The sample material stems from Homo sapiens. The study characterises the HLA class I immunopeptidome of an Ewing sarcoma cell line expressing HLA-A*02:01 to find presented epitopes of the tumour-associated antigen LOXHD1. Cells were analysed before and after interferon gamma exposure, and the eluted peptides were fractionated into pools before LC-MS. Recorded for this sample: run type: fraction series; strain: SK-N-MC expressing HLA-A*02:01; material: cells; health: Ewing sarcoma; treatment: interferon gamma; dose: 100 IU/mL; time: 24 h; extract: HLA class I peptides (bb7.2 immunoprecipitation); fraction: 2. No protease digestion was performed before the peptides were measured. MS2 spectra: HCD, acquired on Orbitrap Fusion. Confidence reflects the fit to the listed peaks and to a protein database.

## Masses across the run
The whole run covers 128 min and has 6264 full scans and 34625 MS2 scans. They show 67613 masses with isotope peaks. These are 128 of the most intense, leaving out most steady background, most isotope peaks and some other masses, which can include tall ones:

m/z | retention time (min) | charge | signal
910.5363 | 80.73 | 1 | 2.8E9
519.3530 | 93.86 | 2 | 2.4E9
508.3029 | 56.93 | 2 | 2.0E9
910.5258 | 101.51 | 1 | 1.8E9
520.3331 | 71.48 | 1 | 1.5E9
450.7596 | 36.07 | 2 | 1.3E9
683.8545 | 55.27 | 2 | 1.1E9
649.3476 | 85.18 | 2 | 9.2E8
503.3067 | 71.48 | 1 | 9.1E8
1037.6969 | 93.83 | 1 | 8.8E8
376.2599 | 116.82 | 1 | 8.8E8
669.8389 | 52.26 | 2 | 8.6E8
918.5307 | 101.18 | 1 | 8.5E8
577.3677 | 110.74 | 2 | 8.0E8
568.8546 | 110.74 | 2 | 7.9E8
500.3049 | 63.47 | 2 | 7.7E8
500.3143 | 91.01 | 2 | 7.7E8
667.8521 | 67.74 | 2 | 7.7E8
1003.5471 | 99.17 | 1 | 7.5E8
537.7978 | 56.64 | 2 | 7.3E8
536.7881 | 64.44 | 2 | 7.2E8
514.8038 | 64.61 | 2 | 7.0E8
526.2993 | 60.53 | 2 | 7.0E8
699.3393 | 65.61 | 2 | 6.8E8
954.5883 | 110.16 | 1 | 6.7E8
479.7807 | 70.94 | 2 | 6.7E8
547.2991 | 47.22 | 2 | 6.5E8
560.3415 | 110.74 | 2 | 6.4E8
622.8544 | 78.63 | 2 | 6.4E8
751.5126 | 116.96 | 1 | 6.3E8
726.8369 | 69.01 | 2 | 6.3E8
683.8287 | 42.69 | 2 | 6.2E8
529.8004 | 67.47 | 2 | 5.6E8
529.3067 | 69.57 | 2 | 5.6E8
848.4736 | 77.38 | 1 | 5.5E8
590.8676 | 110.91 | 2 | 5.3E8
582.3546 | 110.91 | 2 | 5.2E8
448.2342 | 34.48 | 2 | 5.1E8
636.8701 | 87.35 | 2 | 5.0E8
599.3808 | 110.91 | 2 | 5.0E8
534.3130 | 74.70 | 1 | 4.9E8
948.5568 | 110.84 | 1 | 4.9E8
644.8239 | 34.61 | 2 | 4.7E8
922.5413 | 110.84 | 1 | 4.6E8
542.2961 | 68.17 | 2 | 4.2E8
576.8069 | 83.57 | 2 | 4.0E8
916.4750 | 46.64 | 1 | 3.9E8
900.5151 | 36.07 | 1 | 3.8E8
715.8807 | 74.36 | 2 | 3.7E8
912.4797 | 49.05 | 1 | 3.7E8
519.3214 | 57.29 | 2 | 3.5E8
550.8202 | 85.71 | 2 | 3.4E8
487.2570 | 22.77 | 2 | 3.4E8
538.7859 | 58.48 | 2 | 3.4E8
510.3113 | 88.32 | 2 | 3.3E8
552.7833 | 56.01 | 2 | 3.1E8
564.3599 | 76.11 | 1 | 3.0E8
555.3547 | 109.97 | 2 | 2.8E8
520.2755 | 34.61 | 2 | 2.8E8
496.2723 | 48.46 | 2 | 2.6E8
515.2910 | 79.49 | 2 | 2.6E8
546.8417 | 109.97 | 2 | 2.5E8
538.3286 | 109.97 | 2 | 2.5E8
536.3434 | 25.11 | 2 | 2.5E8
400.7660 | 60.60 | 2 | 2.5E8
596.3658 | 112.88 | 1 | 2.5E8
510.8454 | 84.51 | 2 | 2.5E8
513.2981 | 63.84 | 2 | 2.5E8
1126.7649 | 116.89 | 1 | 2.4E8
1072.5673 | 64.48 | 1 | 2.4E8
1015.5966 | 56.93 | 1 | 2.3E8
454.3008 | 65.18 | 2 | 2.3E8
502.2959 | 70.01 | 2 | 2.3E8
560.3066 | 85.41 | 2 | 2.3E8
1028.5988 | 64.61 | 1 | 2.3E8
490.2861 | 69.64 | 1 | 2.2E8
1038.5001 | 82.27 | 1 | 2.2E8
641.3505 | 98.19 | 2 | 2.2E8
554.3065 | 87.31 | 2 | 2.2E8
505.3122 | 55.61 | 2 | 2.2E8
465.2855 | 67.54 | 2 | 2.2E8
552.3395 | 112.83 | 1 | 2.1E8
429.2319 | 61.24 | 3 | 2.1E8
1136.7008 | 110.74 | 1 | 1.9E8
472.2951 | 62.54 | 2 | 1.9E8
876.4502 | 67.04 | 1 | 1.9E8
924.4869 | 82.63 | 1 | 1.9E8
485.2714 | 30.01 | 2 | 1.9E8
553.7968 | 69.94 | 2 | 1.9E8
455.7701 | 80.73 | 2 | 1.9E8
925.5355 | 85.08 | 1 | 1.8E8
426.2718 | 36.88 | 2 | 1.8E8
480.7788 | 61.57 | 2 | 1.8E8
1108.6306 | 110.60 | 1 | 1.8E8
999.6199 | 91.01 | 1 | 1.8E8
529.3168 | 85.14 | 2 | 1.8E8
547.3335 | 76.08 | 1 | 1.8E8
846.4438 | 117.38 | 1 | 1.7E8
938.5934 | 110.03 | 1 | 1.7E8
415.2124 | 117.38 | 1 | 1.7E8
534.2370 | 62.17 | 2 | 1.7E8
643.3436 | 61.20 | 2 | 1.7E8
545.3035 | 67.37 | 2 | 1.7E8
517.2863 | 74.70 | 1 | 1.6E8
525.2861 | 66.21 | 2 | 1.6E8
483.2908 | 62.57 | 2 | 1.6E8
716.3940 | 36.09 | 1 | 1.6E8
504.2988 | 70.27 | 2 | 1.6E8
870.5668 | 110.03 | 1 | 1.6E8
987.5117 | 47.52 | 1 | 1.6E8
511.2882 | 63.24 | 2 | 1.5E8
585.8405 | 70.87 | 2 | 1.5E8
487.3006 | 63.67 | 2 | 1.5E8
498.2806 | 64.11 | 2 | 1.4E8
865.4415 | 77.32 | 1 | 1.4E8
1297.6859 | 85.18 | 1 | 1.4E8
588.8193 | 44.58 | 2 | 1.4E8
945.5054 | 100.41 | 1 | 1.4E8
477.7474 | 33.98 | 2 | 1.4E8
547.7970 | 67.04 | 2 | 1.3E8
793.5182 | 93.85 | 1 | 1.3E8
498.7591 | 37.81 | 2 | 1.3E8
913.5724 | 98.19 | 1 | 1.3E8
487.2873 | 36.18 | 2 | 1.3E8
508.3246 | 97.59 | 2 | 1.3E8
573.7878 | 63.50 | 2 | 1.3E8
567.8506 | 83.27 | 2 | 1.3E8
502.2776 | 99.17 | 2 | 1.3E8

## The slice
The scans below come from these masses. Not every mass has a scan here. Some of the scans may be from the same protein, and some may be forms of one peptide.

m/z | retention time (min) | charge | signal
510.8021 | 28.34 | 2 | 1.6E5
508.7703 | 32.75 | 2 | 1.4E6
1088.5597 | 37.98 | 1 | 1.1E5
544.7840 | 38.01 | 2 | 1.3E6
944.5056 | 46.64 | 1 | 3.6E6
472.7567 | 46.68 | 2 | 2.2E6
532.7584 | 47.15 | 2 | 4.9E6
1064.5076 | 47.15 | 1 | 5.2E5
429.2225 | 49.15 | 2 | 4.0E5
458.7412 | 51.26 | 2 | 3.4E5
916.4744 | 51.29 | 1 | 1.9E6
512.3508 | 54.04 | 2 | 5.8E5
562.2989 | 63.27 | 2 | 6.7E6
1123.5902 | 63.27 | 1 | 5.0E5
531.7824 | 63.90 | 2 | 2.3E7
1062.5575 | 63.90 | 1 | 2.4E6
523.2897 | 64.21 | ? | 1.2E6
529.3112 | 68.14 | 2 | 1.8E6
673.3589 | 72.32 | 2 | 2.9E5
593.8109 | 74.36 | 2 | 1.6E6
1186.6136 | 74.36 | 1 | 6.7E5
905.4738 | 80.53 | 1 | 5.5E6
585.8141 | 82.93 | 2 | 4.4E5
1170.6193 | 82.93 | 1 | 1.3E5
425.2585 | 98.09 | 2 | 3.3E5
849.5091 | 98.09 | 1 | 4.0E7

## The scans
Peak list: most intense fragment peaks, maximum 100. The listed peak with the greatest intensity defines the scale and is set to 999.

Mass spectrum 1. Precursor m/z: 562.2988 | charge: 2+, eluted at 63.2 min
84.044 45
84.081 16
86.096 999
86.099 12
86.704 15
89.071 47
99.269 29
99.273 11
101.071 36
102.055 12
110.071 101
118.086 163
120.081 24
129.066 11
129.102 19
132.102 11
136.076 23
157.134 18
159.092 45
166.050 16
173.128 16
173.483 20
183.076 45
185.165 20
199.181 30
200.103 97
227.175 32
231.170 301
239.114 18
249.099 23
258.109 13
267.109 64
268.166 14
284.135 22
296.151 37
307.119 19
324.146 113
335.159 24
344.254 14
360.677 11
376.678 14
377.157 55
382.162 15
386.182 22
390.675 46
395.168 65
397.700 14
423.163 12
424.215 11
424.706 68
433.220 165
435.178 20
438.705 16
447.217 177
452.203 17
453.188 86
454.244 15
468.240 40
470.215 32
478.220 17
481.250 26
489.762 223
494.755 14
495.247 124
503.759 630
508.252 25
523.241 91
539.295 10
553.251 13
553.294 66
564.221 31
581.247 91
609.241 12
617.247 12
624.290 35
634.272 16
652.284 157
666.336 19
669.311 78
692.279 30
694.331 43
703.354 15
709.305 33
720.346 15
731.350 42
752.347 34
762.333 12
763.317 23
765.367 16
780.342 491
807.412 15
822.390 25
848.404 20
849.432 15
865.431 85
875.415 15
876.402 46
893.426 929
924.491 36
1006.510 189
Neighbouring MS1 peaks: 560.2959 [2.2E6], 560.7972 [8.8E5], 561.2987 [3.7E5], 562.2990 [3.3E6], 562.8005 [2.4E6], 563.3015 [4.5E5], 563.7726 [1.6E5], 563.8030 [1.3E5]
First choice: AQWHEQILV [0.99]
Ion assignments: {"84.04": "immonium E-H2O", "86.10": "immonium L/I", "101.07": "immonium Q", "102.06": "immonium E", "110.07": "immonium H", "118.09": "y1", "159.09": "immonium W", "183.08": "b2-NH3", "199.18": "internal-IL-CO", "200.10": "b2", "227.18": "internal-IL", "231.17": "y2", "239.11": "internal-HE-CO", "249.10": "internal-HE-H2O", "258.11": "internal-EQ", "267.11": "internal-HE", "296.15": "internal-WH-CO", "324.15": "internal-WH", "344.25": "y3", "377.16": "internal-HEQ-H2O", "382.16": "b6-NH3 2+", "386.18": "b3", "390.68": "b6 2+", "395.17": "internal-HEQ", "435.18": "internal-WHE-H2O", "438.71": "b7-NH3 2+", "447.22": "b7 2+", "452.20": "internal-QWH", "453.19": "internal-WHE", "494.76": "b8-H2O 2+", "495.25": "b8-NH3 2+", "503.76": "b8 2+", "508.25": "internal-HEQI", "523.24": "b4", "553.29": "parent-H2O 2+", "581.25": "internal-QWHE", "624.29": "a5", "634.27": "b5-H2O", "652.28": "b5", "752.35": "a6", "762.33": "b6-H2O", "763.32": "b6-NH3", "780.34": "b6", "865.43": "a7", "875.42": "b7-H2O", "876.40": "b7-NH3", "893.43": "b7", "924.49": "y7", "1006.51": "b8"}

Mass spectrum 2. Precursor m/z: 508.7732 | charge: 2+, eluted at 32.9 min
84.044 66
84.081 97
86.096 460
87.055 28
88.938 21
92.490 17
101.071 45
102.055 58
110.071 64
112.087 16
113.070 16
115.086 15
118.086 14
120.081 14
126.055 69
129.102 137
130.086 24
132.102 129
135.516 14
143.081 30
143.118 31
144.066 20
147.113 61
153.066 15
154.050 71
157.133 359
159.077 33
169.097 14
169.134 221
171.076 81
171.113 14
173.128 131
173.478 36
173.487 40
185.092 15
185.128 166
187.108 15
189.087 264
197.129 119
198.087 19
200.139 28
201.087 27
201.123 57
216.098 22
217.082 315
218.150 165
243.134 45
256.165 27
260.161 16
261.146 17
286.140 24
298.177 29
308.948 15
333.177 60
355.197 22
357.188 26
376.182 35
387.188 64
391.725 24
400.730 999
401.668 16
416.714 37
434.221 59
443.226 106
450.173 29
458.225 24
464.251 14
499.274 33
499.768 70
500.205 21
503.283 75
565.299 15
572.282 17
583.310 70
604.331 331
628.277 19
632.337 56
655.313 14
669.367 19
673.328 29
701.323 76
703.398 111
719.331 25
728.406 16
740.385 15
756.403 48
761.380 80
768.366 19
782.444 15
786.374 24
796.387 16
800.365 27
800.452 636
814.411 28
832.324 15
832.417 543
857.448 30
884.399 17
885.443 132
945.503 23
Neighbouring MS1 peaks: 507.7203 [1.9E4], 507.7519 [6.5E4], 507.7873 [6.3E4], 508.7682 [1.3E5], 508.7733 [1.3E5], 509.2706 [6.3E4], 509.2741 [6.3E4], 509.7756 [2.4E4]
First choice: ALAERQSEL [0.99]
Ion assignments: {"84.04": "immonium E-H2O", "86.10": "immonium L/I", "101.07": "immonium Q", "102.06": "immonium E", "112.09": "immonium R-NH3", "132.10": "y1", "157.13": "a2", "185.13": "b2", "243.13": "y2-H2O", "256.17": "b3", "261.15": "y2", "357.19": "internal-AER", "416.71": "y7 2+", "434.22": "b8-H2O 2+", "443.23": "b8 2+", "458.23": "y4-H2O", "464.25": "y8-H2O 2+", "499.77": "parent-H2O 2+", "632.34": "y5", "669.37": "b6", "728.41": "a7", "756.40": "b7", "761.38": "y6", "814.41": "y7-H2O", "832.42": "y7", "857.45": "a8", "885.44": "b8", "945.50": "y8"}

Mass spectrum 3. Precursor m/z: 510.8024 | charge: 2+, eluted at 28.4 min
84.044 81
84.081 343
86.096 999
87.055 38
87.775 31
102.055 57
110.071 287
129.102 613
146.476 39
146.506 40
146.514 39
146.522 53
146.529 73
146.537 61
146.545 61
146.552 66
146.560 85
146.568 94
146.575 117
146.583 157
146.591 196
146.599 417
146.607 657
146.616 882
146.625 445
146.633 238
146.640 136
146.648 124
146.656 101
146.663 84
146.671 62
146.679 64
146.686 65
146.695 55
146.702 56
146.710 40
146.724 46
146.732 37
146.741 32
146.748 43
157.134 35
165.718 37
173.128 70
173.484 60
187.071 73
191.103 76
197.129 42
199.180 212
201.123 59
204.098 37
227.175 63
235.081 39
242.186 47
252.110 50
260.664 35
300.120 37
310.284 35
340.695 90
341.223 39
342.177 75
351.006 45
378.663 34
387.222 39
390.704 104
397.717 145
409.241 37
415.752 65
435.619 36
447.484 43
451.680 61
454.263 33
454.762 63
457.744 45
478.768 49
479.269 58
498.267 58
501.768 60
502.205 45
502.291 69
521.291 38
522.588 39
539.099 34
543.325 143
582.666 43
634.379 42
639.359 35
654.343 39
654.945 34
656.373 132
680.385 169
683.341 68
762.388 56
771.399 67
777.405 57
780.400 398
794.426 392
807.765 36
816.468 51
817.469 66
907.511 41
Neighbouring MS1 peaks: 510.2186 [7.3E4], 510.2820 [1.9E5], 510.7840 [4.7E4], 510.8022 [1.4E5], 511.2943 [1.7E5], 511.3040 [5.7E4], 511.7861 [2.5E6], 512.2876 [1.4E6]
First choice: LLNHRPVTA [0.99]
Ion assignments: {"86.10": "immonium L/I", "87.06": "immonium N", "110.07": "immonium H", "191.10": "y2", "199.18": "a2", "227.18": "b2", "340.70": "y6 2+", "387.22": "y4", "397.72": "y7 2+", "415.75": "b7 2+", "454.26": "y8 2+", "502.29": "parent-NH3 2+", "521.29": "internal-LNHR", "543.33": "y5", "634.38": "b5", "680.39": "y6", "777.41": "y7-NH3", "794.43": "y7", "907.51": "y8"}

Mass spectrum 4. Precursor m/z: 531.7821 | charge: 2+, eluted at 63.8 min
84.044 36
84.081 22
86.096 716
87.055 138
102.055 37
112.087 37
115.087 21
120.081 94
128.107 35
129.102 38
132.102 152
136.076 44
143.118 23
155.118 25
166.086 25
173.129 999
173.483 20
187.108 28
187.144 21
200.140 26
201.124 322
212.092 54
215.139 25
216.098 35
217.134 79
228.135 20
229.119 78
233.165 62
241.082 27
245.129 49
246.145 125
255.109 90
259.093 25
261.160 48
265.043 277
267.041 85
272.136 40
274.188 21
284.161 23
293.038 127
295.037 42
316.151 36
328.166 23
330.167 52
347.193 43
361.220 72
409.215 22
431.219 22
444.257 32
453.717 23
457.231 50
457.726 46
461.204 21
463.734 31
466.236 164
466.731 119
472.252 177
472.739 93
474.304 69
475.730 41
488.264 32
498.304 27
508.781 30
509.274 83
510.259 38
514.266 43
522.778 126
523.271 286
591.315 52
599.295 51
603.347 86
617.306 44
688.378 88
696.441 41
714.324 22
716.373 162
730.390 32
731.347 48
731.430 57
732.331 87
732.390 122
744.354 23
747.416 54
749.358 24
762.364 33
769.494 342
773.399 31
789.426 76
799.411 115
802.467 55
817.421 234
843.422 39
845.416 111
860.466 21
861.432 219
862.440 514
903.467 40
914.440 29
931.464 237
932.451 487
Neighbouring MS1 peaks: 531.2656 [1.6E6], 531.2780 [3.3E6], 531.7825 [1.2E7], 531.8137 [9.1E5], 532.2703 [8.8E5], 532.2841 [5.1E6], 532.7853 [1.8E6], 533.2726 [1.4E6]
First choice: SLDRPFTNL [0.99]
Ion assignments: {"86.10": "immonium L/I", "87.06": "immonium N", "112.09": "immonium R-NH3", "120.08": "immonium F", "132.10": "y1", "173.13": "a2", "201.12": "b2", "216.10": "internal-TN", "217.13": "internal-PF-CO", "228.14": "y2-H2O", "229.12": "y2-NH3", "245.13": "internal-PF", "246.15": "y2", "272.14": "internal-DR", "316.15": "b3", "330.17": "y3-NH3", "347.19": "y3", "409.22": "b7 2+", "444.26": "a4", "457.23": "b8-H2O 2+", "457.73": "b8-NH3 2+", "466.24": "b8 2+", "472.25": "b4", "488.26": "y8 2+", "522.78": "parent-H2O 2+", "523.27": "parent-NH3 2+", "591.32": "y5", "688.38": "a6", "716.37": "b6", "730.39": "y6-NH3", "747.42": "y6", "789.43": "a7", "799.41": "b7-H2O", "817.42": "b7", "845.42": "y7-NH3", "862.44": "y7", "903.47": "a8", "914.44": "b8-NH3", "931.46": "b8"}
Apparently also in the isolation window: SLEEELSRV, charge 2, m/z 531.28; its peaks: y2 274.19, y3 361.22, y4 474.30, y5 603.35, y6 732.39, y7 861.43

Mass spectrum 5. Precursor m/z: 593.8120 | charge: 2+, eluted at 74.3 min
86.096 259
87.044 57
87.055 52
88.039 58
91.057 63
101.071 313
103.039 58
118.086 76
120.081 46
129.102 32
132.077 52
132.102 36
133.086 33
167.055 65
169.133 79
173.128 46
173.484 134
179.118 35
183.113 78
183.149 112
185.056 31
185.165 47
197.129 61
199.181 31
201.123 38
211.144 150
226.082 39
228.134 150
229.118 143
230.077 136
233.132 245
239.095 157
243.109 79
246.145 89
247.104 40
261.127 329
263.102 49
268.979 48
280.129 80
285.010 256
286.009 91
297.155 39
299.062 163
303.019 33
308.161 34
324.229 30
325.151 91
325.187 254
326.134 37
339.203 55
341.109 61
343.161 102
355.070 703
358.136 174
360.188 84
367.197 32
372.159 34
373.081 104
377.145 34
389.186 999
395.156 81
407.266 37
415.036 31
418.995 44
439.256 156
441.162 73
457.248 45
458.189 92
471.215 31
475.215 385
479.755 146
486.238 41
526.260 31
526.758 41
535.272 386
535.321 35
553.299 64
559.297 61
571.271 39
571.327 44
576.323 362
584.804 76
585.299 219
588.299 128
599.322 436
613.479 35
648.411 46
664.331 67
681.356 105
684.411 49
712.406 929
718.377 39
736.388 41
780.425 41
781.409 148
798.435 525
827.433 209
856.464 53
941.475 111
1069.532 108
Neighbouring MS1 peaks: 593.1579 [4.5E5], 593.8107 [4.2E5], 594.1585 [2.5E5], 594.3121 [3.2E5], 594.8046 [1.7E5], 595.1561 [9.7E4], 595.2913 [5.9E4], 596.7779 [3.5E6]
First choice: M(+15.99)LQPLLDNQV [0.99]
Ion assignments: {"86.10": "immonium L/I", "87.06": "immonium N", "88.04": "immonium D", "101.07": "immonium Q", "118.09": "y1", "183.15": "internal-PL-CO", "197.13": "b2-CH4SO", "211.14": "internal-PL", "228.13": "y2-H2O", "229.12": "y2-NH3", "230.08": "internal-DN", "233.13": "a2", "243.11": "internal-NQ", "246.15": "y2", "261.13": "b2", "324.23": "internal-PLL", "325.19": "b3-CH4SO", "339.20": "internal-LQP", "343.16": "y3-NH3", "358.14": "internal-DNQ", "360.19": "y3", "372.16": "b3-NH3", "389.19": "b3", "439.26": "internal-PLLD", "458.19": "y4-NH3", "475.22": "y4", "486.24": "b4", "535.32": "b5-CH4SO", "553.30": "internal-PLLDN", "571.27": "y5-NH3", "571.33": "a5", "584.80": "parent-H2O 2+", "585.30": "parent-NH3 2+", "588.30": "y5", "599.32": "b5", "648.41": "b6-CH4SO", "681.36": "internal-PLLDNQ", "684.41": "a6", "712.41": "b6", "780.43": "y7-H2O", "781.41": "y7-NH3", "798.44": "y7", "827.43": "b7", "941.48": "b8", "1069.53": "b9"}

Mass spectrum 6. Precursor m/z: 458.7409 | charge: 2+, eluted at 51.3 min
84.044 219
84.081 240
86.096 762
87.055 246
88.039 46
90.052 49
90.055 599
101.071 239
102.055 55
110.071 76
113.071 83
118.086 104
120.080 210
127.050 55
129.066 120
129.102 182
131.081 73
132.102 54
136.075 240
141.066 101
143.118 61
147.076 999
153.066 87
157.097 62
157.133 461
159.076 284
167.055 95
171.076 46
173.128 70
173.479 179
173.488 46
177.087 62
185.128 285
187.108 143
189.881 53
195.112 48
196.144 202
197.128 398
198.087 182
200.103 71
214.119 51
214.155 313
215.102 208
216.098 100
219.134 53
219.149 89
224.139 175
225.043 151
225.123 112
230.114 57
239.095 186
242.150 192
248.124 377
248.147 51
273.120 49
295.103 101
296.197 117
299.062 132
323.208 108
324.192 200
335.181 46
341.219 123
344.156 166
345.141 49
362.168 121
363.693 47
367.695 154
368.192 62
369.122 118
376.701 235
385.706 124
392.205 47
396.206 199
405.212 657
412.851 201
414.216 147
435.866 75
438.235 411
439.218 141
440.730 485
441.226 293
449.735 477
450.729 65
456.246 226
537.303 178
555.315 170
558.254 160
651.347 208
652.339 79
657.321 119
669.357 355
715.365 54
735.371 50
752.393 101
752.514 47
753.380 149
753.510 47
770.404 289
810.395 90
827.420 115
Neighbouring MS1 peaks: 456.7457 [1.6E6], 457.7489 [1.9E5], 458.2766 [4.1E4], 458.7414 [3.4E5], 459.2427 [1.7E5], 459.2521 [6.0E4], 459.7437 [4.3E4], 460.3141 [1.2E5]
First choice: QLVDVNTGA [0.99]
Ion assignments: {"84.04": "immonium Q-NH3", "86.10": "immonium L/I", "87.06": "immonium N", "88.04": "immonium D", "90.06": "y1", "101.07": "a1", "129.07": "y2-H2O", "131.08": "internal-TG-CO", "141.07": "internal-TG-H2O", "147.08": "y2", "159.08": "internal-TG", "187.11": "internal-VD-CO", "198.09": "internal-NT-H2O", "214.12": "internal-VN", "214.16": "a2", "215.10": "internal-VD", "216.10": "internal-NT", "224.14": "b2-H2O", "225.12": "b2-NH3", "230.11": "y3-H2O", "242.15": "b2", "248.12": "y3", "273.12": "internal-NTG", "323.21": "b3-H2O", "324.19": "b3-NH3", "341.22": "b3", "344.16": "y4-H2O", "345.14": "y4-NH3", "362.17": "y4", "438.24": "b4-H2O", "439.22": "b4-NH3", "449.74": "parent-H2O 2+", "456.25": "b4", "537.30": "b5-H2O", "555.32": "b5", "558.25": "y6-H2O", "651.35": "b6-H2O", "657.32": "y7-H2O", "669.36": "b6", "752.39": "b7-H2O", "753.38": "b7-NH3", "770.40": "b7", "810.40": "b8-NH3", "827.42": "b8"}

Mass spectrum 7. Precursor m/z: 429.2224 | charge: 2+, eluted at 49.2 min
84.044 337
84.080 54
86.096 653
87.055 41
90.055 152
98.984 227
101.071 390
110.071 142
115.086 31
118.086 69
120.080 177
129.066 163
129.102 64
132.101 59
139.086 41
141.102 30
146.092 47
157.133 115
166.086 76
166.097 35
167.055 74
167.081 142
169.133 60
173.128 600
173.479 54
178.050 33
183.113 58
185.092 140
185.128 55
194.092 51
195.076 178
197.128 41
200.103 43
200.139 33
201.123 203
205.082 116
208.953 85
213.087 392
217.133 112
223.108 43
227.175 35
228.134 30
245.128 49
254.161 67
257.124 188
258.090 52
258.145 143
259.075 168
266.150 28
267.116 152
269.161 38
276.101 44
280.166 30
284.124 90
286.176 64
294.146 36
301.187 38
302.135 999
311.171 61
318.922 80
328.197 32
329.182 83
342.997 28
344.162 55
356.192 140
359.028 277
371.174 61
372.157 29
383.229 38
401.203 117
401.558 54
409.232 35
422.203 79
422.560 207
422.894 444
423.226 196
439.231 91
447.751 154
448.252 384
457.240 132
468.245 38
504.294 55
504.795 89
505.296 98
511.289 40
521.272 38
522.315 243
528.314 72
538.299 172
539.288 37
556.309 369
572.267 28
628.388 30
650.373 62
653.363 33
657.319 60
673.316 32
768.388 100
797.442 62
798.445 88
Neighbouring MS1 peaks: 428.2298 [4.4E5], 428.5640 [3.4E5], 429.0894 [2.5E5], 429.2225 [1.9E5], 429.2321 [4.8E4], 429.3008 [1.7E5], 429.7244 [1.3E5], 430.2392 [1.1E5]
First choice: SLGAQVPDA [0.99]
Ion assignments: {"84.04": "immonium Q-NH3", "86.10": "immonium L/I", "90.06": "y1", "101.07": "immonium Q", "173.13": "a2", "183.11": "b2-H2O", "201.12": "b2", "205.08": "y2", "257.12": "internal-GAQ", "258.15": "b3", "284.12": "y3-H2O", "301.19": "a4", "302.14": "y3", "311.17": "b4-H2O", "329.18": "b4", "356.19": "internal-GAQV", "401.20": "y4", "439.23": "b5-H2O", "457.24": "b5", "528.31": "a6", "538.30": "b6-H2O", "556.31": "b6", "653.36": "b7", "657.32": "y7", "768.39": "b8"}

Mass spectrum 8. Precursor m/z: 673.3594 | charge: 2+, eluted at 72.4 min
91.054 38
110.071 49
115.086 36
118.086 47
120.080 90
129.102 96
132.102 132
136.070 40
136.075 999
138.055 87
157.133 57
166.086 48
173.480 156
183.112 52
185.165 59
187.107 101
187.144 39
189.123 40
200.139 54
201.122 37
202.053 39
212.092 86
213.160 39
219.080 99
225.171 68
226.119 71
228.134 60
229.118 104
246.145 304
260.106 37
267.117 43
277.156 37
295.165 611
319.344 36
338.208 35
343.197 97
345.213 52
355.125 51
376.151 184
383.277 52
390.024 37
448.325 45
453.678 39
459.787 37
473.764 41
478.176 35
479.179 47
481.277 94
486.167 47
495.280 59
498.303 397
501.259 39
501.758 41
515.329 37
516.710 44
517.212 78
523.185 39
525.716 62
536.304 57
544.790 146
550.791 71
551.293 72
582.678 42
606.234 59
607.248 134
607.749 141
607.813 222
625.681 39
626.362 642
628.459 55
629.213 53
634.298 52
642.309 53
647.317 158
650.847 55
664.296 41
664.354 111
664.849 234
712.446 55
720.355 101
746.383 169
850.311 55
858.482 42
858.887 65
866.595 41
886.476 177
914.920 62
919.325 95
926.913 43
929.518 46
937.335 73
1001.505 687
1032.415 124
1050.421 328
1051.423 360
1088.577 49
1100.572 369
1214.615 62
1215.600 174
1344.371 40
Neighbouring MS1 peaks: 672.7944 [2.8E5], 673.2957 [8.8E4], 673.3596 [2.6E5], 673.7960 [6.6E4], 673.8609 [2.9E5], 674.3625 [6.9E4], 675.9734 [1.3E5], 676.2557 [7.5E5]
First choice: RILDQPYDVNL [0.99]
Ion assignments: {"132.10": "y1", "136.08": "immonium Y", "226.12": "internal-QP", "228.13": "y2-H2O", "229.12": "y2-NH3", "246.15": "y2", "345.21": "y3", "376.15": "internal-PYD", "383.28": "b3", "481.28": "b4-NH3", "498.30": "b4", "501.26": "b8 2+", "501.76": "b8 2+ iso1", "550.79": "b9 2+", "551.29": "b9 2+ iso1", "607.81": "b10 2+", "626.36": "b5", "664.35": "parent-H2O 2+", "664.85": "parent-NH3 2+", "720.36": "y6", "858.48": "a7", "886.48": "b7", "1001.51": "b8", "1100.57": "b9", "1214.62": "b10"}
Apparently also in the isolation window: AM(+15.99)MQQDESIYL, charge 2, m/z 672.79; its peaks: b2 219.08, y2 295.17, b4 478.18, y4 495.28, b5 606.23, b7 850.31, b8 937.34, b9 1050.42

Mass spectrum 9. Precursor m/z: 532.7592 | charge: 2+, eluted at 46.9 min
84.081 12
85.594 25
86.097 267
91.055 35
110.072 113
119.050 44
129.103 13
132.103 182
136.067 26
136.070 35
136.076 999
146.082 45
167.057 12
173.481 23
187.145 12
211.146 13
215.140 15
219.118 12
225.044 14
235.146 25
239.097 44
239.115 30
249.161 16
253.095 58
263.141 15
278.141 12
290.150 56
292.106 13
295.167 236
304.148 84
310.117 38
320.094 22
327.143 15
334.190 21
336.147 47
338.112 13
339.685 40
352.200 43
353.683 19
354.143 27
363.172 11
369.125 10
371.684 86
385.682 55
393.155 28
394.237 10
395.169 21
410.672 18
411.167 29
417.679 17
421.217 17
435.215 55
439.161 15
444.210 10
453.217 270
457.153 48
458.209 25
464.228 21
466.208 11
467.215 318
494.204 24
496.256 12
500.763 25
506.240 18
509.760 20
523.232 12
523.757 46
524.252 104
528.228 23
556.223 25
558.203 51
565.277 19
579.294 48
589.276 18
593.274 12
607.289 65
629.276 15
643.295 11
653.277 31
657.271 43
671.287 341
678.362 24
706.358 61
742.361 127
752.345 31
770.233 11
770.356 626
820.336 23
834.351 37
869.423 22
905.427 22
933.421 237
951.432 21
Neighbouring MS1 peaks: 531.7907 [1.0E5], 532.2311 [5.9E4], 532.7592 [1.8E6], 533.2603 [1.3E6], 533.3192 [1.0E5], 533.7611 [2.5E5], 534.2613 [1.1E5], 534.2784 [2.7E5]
First choice: ITHDGM(+15.99)VYL [0.99]
Ion assignments: {"86.10": "immonium L/I", "110.07": "immonium H", "132.10": "y1", "136.08": "immonium Y", "187.15": "a2", "215.14": "b2", "235.15": "internal-VY-CO", "239.12": "internal-TH", "253.10": "internal-HD", "263.14": "internal-VY", "295.17": "y2", "310.12": "internal-HDG", "320.09": "internal-DGM(+15.99)", "327.14": "b6-H2O 2+", "334.19": "b3-H2O", "336.15": "b6 2+", "352.20": "b3", "354.14": "internal-THD", "385.68": "b7 2+", "394.24": "y3", "411.17": "internal-THDG", "457.15": "internal-HDGM(+15.99)", "458.21": "b8-H2O 2+", "467.22": "b8 2+", "496.26": "a5", "500.76": "parent-CH4SO 2+", "506.24": "b5-H2O", "523.76": "parent-H2O 2+", "524.25": "b5", "607.29": "b6-CH4SO", "643.30": "a6", "653.28": "b6-H2O", "671.29": "b6", "706.36": "b7-CH4SO", "742.36": "a7", "752.35": "b7-H2O", "770.36": "b7", "869.42": "b8-CH4SO", "905.43": "a8", "933.42": "b8", "951.43": "y8"}

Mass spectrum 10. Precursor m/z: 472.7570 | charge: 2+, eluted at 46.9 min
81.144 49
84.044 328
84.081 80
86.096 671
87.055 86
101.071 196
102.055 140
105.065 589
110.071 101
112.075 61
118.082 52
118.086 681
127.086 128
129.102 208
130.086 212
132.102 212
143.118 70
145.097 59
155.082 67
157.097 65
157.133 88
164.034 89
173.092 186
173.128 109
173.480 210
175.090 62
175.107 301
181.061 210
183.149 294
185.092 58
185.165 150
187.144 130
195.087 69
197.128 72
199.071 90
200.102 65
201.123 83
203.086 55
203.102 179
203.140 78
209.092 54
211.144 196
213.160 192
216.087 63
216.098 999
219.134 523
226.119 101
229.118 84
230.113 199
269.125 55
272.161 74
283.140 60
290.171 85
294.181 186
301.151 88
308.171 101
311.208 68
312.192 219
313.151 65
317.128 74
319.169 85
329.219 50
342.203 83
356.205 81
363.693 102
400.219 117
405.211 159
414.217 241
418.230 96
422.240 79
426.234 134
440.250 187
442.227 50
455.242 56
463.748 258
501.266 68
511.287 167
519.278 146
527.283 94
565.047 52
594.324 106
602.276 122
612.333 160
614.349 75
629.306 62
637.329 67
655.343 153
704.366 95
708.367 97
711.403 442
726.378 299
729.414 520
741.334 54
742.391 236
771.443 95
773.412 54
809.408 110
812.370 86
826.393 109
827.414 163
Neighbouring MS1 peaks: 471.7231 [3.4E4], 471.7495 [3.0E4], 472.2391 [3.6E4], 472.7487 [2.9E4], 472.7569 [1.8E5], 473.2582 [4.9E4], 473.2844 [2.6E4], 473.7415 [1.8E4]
First choice: SQPLTQATV [0.99]
Ion assignments: {"84.04": "immonium Q-NH3", "86.10": "immonium L/I", "101.07": "immonium Q", "118.09": "y1", "199.07": "b2-NH3", "201.12": "y2-H2O", "216.10": "b2", "219.13": "y2", "272.16": "y3-H2O", "283.14": "internal-TQA-H2O", "290.17": "y3", "294.18": "internal-PLT-H2O", "301.15": "internal-TQA", "312.19": "internal-PLT", "313.15": "b3", "400.22": "y4-H2O", "418.23": "y4", "426.23": "b4", "440.25": "internal-QPLT", "463.75": "parent-H2O 2+", "501.27": "y5-H2O", "511.29": "internal-PLTQA", "519.28": "y5", "527.28": "b5", "612.33": "internal-PLTQAT", "614.35": "y6-H2O", "637.33": "b6-H2O", "655.34": "b6", "708.37": "b7-H2O", "711.40": "y7-H2O", "726.38": "b7", "729.41": "y7", "809.41": "b8-H2O"}

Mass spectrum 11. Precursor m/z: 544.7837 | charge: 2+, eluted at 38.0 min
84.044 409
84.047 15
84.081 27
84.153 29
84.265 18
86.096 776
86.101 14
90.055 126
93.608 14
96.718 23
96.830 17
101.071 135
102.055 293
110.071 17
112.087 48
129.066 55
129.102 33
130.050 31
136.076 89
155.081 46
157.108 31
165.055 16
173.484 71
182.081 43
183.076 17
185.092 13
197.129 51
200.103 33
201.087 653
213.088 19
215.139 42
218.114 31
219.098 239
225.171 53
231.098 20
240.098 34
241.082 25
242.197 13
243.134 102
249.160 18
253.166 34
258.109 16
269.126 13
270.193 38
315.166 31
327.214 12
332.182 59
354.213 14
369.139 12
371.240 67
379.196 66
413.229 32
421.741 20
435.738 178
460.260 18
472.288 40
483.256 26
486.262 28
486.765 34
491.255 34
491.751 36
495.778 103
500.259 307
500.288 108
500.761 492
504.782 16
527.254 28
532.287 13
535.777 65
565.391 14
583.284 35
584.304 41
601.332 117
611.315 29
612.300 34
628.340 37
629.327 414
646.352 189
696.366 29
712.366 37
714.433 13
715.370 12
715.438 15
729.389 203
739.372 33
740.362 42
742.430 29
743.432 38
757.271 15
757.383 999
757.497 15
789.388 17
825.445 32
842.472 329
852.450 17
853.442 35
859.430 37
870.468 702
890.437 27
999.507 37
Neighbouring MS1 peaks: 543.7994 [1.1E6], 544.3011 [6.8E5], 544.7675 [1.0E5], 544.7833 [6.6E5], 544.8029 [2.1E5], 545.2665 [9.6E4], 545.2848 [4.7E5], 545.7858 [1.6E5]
First choice: RLTEEQIEA [0.99]
Ion assignments: {"84.04": "immonium E-H2O", "86.10": "immonium L/I", "90.06": "y1", "101.07": "immonium Q", "102.06": "immonium E", "112.09": "immonium R-NH3", "197.13": "internal-LT-H2O", "201.09": "y2-H2O", "213.09": "internal-TE-H2O", "215.14": "internal-LT", "219.10": "y2", "231.10": "internal-TE", "240.10": "internal-EQ-H2O", "242.20": "a2", "243.13": "internal-IE", "253.17": "b2-NH3", "258.11": "internal-EQ", "270.19": "b2", "315.17": "b5 2+", "332.18": "y3", "354.21": "b3-NH3", "371.24": "b3", "379.20": "b6 2+", "435.74": "b7 2+", "472.29": "a4", "483.26": "b4-NH3", "491.26": "b8-H2O 2+", "491.75": "b8-NH3 2+", "500.26": "b8 2+", "500.29": "b4", "535.78": "parent-H2O 2+", "601.33": "a5", "611.32": "b5-H2O", "612.30": "b5-NH3", "629.33": "b5", "729.39": "a6", "739.37": "b6-H2O", "740.36": "b6-NH3", "757.38": "b6", "842.47": "a7", "852.45": "b7-H2O", "853.44": "b7-NH3", "870.47": "b7", "999.51": "b8"}

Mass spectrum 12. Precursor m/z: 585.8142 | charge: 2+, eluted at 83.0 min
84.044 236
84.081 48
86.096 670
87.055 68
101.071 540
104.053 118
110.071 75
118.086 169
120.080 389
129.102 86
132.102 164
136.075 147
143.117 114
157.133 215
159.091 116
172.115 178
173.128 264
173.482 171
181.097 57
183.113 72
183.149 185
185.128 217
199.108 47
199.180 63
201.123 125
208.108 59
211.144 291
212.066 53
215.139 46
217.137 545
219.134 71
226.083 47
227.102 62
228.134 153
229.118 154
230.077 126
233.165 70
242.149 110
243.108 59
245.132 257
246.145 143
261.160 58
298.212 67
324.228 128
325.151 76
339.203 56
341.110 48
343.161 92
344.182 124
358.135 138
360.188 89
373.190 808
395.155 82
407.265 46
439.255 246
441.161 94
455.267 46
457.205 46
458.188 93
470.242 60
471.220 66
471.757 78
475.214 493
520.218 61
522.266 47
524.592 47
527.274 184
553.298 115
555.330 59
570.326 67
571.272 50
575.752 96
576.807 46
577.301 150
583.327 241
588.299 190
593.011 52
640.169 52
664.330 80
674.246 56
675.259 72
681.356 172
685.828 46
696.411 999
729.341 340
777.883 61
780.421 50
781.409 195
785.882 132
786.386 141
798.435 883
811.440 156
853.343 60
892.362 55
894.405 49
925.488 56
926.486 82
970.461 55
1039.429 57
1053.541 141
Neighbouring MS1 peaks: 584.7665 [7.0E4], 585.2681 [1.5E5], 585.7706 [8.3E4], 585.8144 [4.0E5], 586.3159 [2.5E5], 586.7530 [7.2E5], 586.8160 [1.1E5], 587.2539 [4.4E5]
Against scan 5, the neutral mass is about 16.00 Da lighter. Recurring here: that scan's y1, y2, y3, y4, y5 and y7. Moved by the same mass: scan 5's b2 to 245.13, b3 to 373.19, b4 to 470.24, b5 to 583.33, b6 to 696.41.
First choice: MLQPLLDNQV [0.99]
Ion assignments: {"84.04": "immonium Q-NH3", "86.10": "immonium L/I", "87.06": "immonium N", "101.07": "immonium Q", "104.05": "immonium M", "118.09": "y1", "183.15": "internal-PL-CO", "211.14": "internal-PL", "217.14": "a2", "228.13": "y2-H2O", "229.12": "y2-NH3", "230.08": "internal-DN", "242.15": "internal-LQ", "243.11": "internal-NQ", "245.13": "b2", "246.15": "y2", "324.23": "internal-PLL", "339.20": "internal-LQP", "343.16": "y3-NH3", "358.14": "internal-DNQ", "360.19": "y3", "373.19": "b3", "439.26": "internal-PLLD", "457.21": "y4-H2O", "458.19": "y4-NH3", "470.24": "b4", "471.22": "internal-LDNQ", "475.21": "y4", "553.30": "internal-PLLDN", "555.33": "a5", "571.27": "y5-NH3", "576.81": "parent-H2O 2+", "577.30": "parent-NH3 2+", "583.33": "b5", "588.30": "y5", "681.36": "internal-PLLDNQ", "696.41": "b6", "780.42": "y7-H2O", "781.41": "y7-NH3", "798.44": "y7", "811.44": "b7", "925.49": "b8", "926.49": "y8", "1053.54": "b9"}

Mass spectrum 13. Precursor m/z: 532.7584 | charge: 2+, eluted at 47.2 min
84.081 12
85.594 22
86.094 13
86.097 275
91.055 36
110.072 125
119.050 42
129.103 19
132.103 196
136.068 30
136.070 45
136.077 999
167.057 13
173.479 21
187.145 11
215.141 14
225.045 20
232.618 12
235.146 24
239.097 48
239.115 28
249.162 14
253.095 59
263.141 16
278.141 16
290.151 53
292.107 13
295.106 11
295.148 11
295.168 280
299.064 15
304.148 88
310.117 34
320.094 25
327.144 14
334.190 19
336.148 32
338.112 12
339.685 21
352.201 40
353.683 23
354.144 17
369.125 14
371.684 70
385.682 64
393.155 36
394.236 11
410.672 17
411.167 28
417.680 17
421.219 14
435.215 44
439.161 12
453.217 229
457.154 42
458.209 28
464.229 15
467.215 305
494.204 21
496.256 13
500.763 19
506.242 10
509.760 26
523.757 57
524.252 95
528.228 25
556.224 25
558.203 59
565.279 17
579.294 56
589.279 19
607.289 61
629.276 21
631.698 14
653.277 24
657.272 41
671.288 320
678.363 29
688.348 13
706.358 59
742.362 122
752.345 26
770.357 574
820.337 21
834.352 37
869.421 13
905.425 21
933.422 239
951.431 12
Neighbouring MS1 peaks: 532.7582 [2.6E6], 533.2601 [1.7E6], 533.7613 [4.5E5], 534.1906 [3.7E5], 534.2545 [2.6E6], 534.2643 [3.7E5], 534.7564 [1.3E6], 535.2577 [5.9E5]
Same precursor as scan 9 and at about the same time. Recurring here: that scan's b7, b7 2+, b8, b8 2+, y1, y2, y3 and y8.
First choice: ITHDGM(+15.99)VYL [0.99]
Ion assignments: {"86.10": "immonium L/I", "110.07": "immonium H", "132.10": "y1", "136.08": "immonium Y", "187.15": "a2", "215.14": "b2", "235.15": "internal-VY-CO", "239.12": "internal-TH", "253.10": "internal-HD", "263.14": "internal-VY", "295.17": "y2", "310.12": "internal-HDG", "320.09": "internal-DGM(+15.99)", "327.14": "b6-H2O 2+", "334.19": "b3-H2O", "336.15": "b6 2+", "352.20": "b3", "354.14": "internal-THD", "385.68": "b7 2+", "394.24": "y3", "411.17": "internal-THDG", "457.15": "internal-HDGM(+15.99)", "458.21": "b8-H2O 2+", "467.22": "b8 2+", "496.26": "a5", "500.76": "parent-CH4SO 2+", "506.24": "b5-H2O", "523.76": "parent-H2O 2+", "524.25": "b5", "607.29": "b6-CH4SO", "653.28": "b6-H2O", "671.29": "b6", "706.36": "b7-CH4SO", "742.36": "a7", "752.35": "b7-H2O", "770.36": "b7", "869.42": "b8-CH4SO", "905.43": "a8", "933.42": "b8", "951.43": "y8"}

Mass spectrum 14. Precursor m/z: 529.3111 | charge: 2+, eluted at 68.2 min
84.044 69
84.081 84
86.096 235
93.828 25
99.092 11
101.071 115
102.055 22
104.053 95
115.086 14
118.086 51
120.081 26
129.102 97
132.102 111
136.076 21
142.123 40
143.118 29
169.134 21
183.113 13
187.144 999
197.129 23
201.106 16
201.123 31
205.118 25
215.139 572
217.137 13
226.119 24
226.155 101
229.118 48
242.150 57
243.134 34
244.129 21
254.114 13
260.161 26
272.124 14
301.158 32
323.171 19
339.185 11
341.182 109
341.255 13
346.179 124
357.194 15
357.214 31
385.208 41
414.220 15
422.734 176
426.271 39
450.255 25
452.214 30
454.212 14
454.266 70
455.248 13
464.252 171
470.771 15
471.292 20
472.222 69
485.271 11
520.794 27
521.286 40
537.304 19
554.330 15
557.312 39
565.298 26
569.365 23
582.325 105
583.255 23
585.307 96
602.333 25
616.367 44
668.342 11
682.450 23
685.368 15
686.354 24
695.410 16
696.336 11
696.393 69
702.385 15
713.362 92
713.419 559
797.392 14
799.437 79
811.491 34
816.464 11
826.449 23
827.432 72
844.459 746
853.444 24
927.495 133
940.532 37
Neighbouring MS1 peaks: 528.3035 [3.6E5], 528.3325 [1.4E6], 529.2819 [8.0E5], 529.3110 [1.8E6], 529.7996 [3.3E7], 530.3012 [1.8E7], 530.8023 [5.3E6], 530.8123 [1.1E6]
First choice: KLVEVIEEV [0.75]; else LGLATLLEEV [0.15]
Ion assignments for the first candidate: {"84.04": "immonium E-H2O", "84.08": "immonium K-NH3", "86.10": "immonium L/I", "102.06": "immonium E", "118.09": "y1", "229.12": "y2-H2O", "341.26": "b3", "470.77": "b8 2+", "520.79": "parent-NH3 2+", "569.37": "b5", "682.45": "b6", "811.49": "b7", "940.53": "b8"}
Apparently also in the isolation window: TIMPKDIQL, charge 2, m/z 529.80; its peaks: y1 132.10, b2 215.14, y2 260.16, b3 346.18, y5 616.37, b6 686.35, y6 713.42, b7 799.44, y7 844.46, b8 927.50

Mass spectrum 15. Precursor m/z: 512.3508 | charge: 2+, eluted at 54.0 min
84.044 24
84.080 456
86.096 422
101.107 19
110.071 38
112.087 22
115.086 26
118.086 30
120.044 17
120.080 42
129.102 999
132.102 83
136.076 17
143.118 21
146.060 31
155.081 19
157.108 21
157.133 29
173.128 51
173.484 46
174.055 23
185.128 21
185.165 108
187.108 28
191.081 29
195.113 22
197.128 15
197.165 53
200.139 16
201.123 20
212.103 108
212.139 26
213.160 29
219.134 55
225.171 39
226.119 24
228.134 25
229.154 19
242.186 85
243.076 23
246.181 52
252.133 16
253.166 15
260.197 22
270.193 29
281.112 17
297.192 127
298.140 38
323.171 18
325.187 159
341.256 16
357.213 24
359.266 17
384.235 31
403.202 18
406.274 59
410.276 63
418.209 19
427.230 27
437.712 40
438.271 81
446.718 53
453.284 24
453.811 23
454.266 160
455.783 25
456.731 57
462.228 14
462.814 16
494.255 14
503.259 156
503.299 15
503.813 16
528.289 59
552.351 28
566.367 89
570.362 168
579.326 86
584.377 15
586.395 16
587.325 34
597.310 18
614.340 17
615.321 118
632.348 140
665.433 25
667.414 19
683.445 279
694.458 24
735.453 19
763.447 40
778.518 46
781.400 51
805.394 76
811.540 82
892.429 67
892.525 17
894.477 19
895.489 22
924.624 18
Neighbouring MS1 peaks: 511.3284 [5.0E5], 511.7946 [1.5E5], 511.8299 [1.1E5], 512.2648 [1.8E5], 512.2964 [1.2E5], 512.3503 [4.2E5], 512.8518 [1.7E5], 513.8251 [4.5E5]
First choice: VLKPGGLLKV [0.99]
Ion assignments: {"84.08": "immonium K-NH3", "86.10": "immonium L/I", "101.11": "immonium K", "118.09": "y1", "185.17": "a2", "212.10": "internal-PGG", "213.16": "b2", "228.13": "internal-GGL", "229.15": "y2-NH3", "246.18": "y2", "325.19": "internal-PGGL", "341.26": "b3", "359.27": "y3", "406.27": "y8 2+", "438.27": "internal-PGGLL", "453.81": "b9 2+", "462.81": "y9 2+", "552.35": "b6", "566.37": "internal-PGGLLK", "586.40": "y6", "665.43": "b7", "683.45": "y7", "778.52": "b8", "811.54": "y8", "924.62": "y9"}

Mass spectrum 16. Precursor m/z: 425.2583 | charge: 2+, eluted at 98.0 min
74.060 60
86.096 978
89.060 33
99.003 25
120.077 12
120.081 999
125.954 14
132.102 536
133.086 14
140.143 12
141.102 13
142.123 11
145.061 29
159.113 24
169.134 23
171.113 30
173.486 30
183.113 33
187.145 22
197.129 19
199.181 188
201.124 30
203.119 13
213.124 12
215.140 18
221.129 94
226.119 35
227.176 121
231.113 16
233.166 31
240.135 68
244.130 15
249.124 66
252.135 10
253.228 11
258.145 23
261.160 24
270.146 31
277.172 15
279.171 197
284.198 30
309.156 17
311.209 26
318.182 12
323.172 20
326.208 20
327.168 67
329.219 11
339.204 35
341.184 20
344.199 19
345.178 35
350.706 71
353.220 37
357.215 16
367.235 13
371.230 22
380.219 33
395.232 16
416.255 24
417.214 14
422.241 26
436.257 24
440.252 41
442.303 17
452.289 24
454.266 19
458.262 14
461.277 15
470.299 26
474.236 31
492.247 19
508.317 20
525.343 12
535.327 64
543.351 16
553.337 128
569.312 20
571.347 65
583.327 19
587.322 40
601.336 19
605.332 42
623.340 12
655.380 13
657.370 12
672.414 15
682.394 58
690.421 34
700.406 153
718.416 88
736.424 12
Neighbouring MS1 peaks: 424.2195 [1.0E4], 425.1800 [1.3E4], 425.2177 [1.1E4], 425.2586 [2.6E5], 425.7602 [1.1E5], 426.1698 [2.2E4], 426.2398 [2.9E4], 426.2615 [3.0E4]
First choice: ILGSVTFL [0.95]
Ion assignments: {"74.06": "immonium T", "86.10": "immonium L/I", "120.08": "immonium F", "132.10": "y1", "145.06": "internal-GS", "171.11": "internal-LG", "183.11": "internal-VT-H2O", "199.18": "a2", "201.12": "internal-VT", "221.13": "internal-TF-CO", "226.12": "internal-GSV-H2O", "227.18": "b2", "231.11": "internal-TF-H2O", "240.14": "internal-LGS-H2O", "244.13": "internal-GSV", "249.12": "internal-TF", "258.15": "internal-LGS", "261.16": "y2-H2O", "279.17": "y2", "284.20": "b3", "345.18": "internal-GSVT", "353.22": "b4-H2O", "357.22": "internal-LGSV", "371.23": "b4", "380.22": "y3", "416.26": "parent-H2O 2+", "442.30": "a5", "452.29": "b5-H2O", "461.28": "y4-H2O", "470.30": "b5", "543.35": "a6", "553.34": "b6-H2O", "571.35": "b6", "605.33": "y6-H2O", "623.34": "y6", "690.42": "a7", "700.41": "b7-H2O", "718.42": "b7", "736.42": "y7"}

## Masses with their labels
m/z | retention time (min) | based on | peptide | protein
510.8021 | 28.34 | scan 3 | LLNHRPVTA | CRCP
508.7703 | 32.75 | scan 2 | ALAERQSEL | CNOT11
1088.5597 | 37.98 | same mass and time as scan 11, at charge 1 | RLTEEQIEA | CRCP
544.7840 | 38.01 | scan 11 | RLTEEQIEA | CRCP
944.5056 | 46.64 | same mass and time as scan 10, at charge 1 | SQPLTQATV | RPN2
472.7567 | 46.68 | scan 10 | SQPLTQATV | RPN2
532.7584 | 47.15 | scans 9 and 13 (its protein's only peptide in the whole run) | ITHDGM(+15.99)VYL | LRRC34 (rests on one peptide)
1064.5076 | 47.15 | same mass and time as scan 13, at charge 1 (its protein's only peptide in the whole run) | ITHDGM(+15.99)VYL | LRRC34 (rests on one peptide)
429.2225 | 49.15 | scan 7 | SLGAQVPDA | RPN2
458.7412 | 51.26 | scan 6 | QLVDVNTGA | RPN2
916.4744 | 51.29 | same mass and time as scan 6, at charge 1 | QLVDVNTGA | RPN2
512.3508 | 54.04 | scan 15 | VLKPGGLLKV | RRP8
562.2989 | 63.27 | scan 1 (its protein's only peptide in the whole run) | AQWHEQILV | ARRDC1 (rests on one peptide)
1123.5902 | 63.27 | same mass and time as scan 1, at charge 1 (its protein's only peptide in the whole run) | AQWHEQILV | ARRDC1 (rests on one peptide)
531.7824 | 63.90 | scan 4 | SLDRPFTNL | RPN2
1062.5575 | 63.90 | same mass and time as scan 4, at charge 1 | SLDRPFTNL | RPN2
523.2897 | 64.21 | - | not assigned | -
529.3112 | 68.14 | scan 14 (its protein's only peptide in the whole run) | KLVEVIEEV (uncertain) | SHTN1, if the peptide is right (rests on one peptide)
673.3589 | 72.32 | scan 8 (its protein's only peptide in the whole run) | RILDQPYDVNL | FHIP2A (rests on one peptide)
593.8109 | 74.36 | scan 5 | M(+15.99)LQPLLDNQV | PSMB1
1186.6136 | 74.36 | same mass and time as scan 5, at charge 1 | M(+15.99)LQPLLDNQV | PSMB1
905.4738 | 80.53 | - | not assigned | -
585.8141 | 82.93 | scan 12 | MLQPLLDNQV | PSMB1
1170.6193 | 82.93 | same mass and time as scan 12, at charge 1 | MLQPLLDNQV | PSMB1
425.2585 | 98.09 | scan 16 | ILGSVTFL | RPN2
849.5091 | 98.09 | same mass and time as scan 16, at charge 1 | ILGSVTFL | RPN2

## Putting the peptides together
- Scans 3 and 11: 2 peptides of DNA-directed RNA polymerase III subunit RPC9 (CRCP, O75575). These scans cover residues 86-94 and 107-115 of its 148 residues.
- Scans 4, 6, 7, 10 and 16: 5 peptides of Dolichyl-diphosphooligosaccharide--protein glycosyltransferase subunit 2 (RPN2, P04844). These scans cover residues 40-48, 60-68, 297-305, 419-427 and 608-615 of its 631 residues.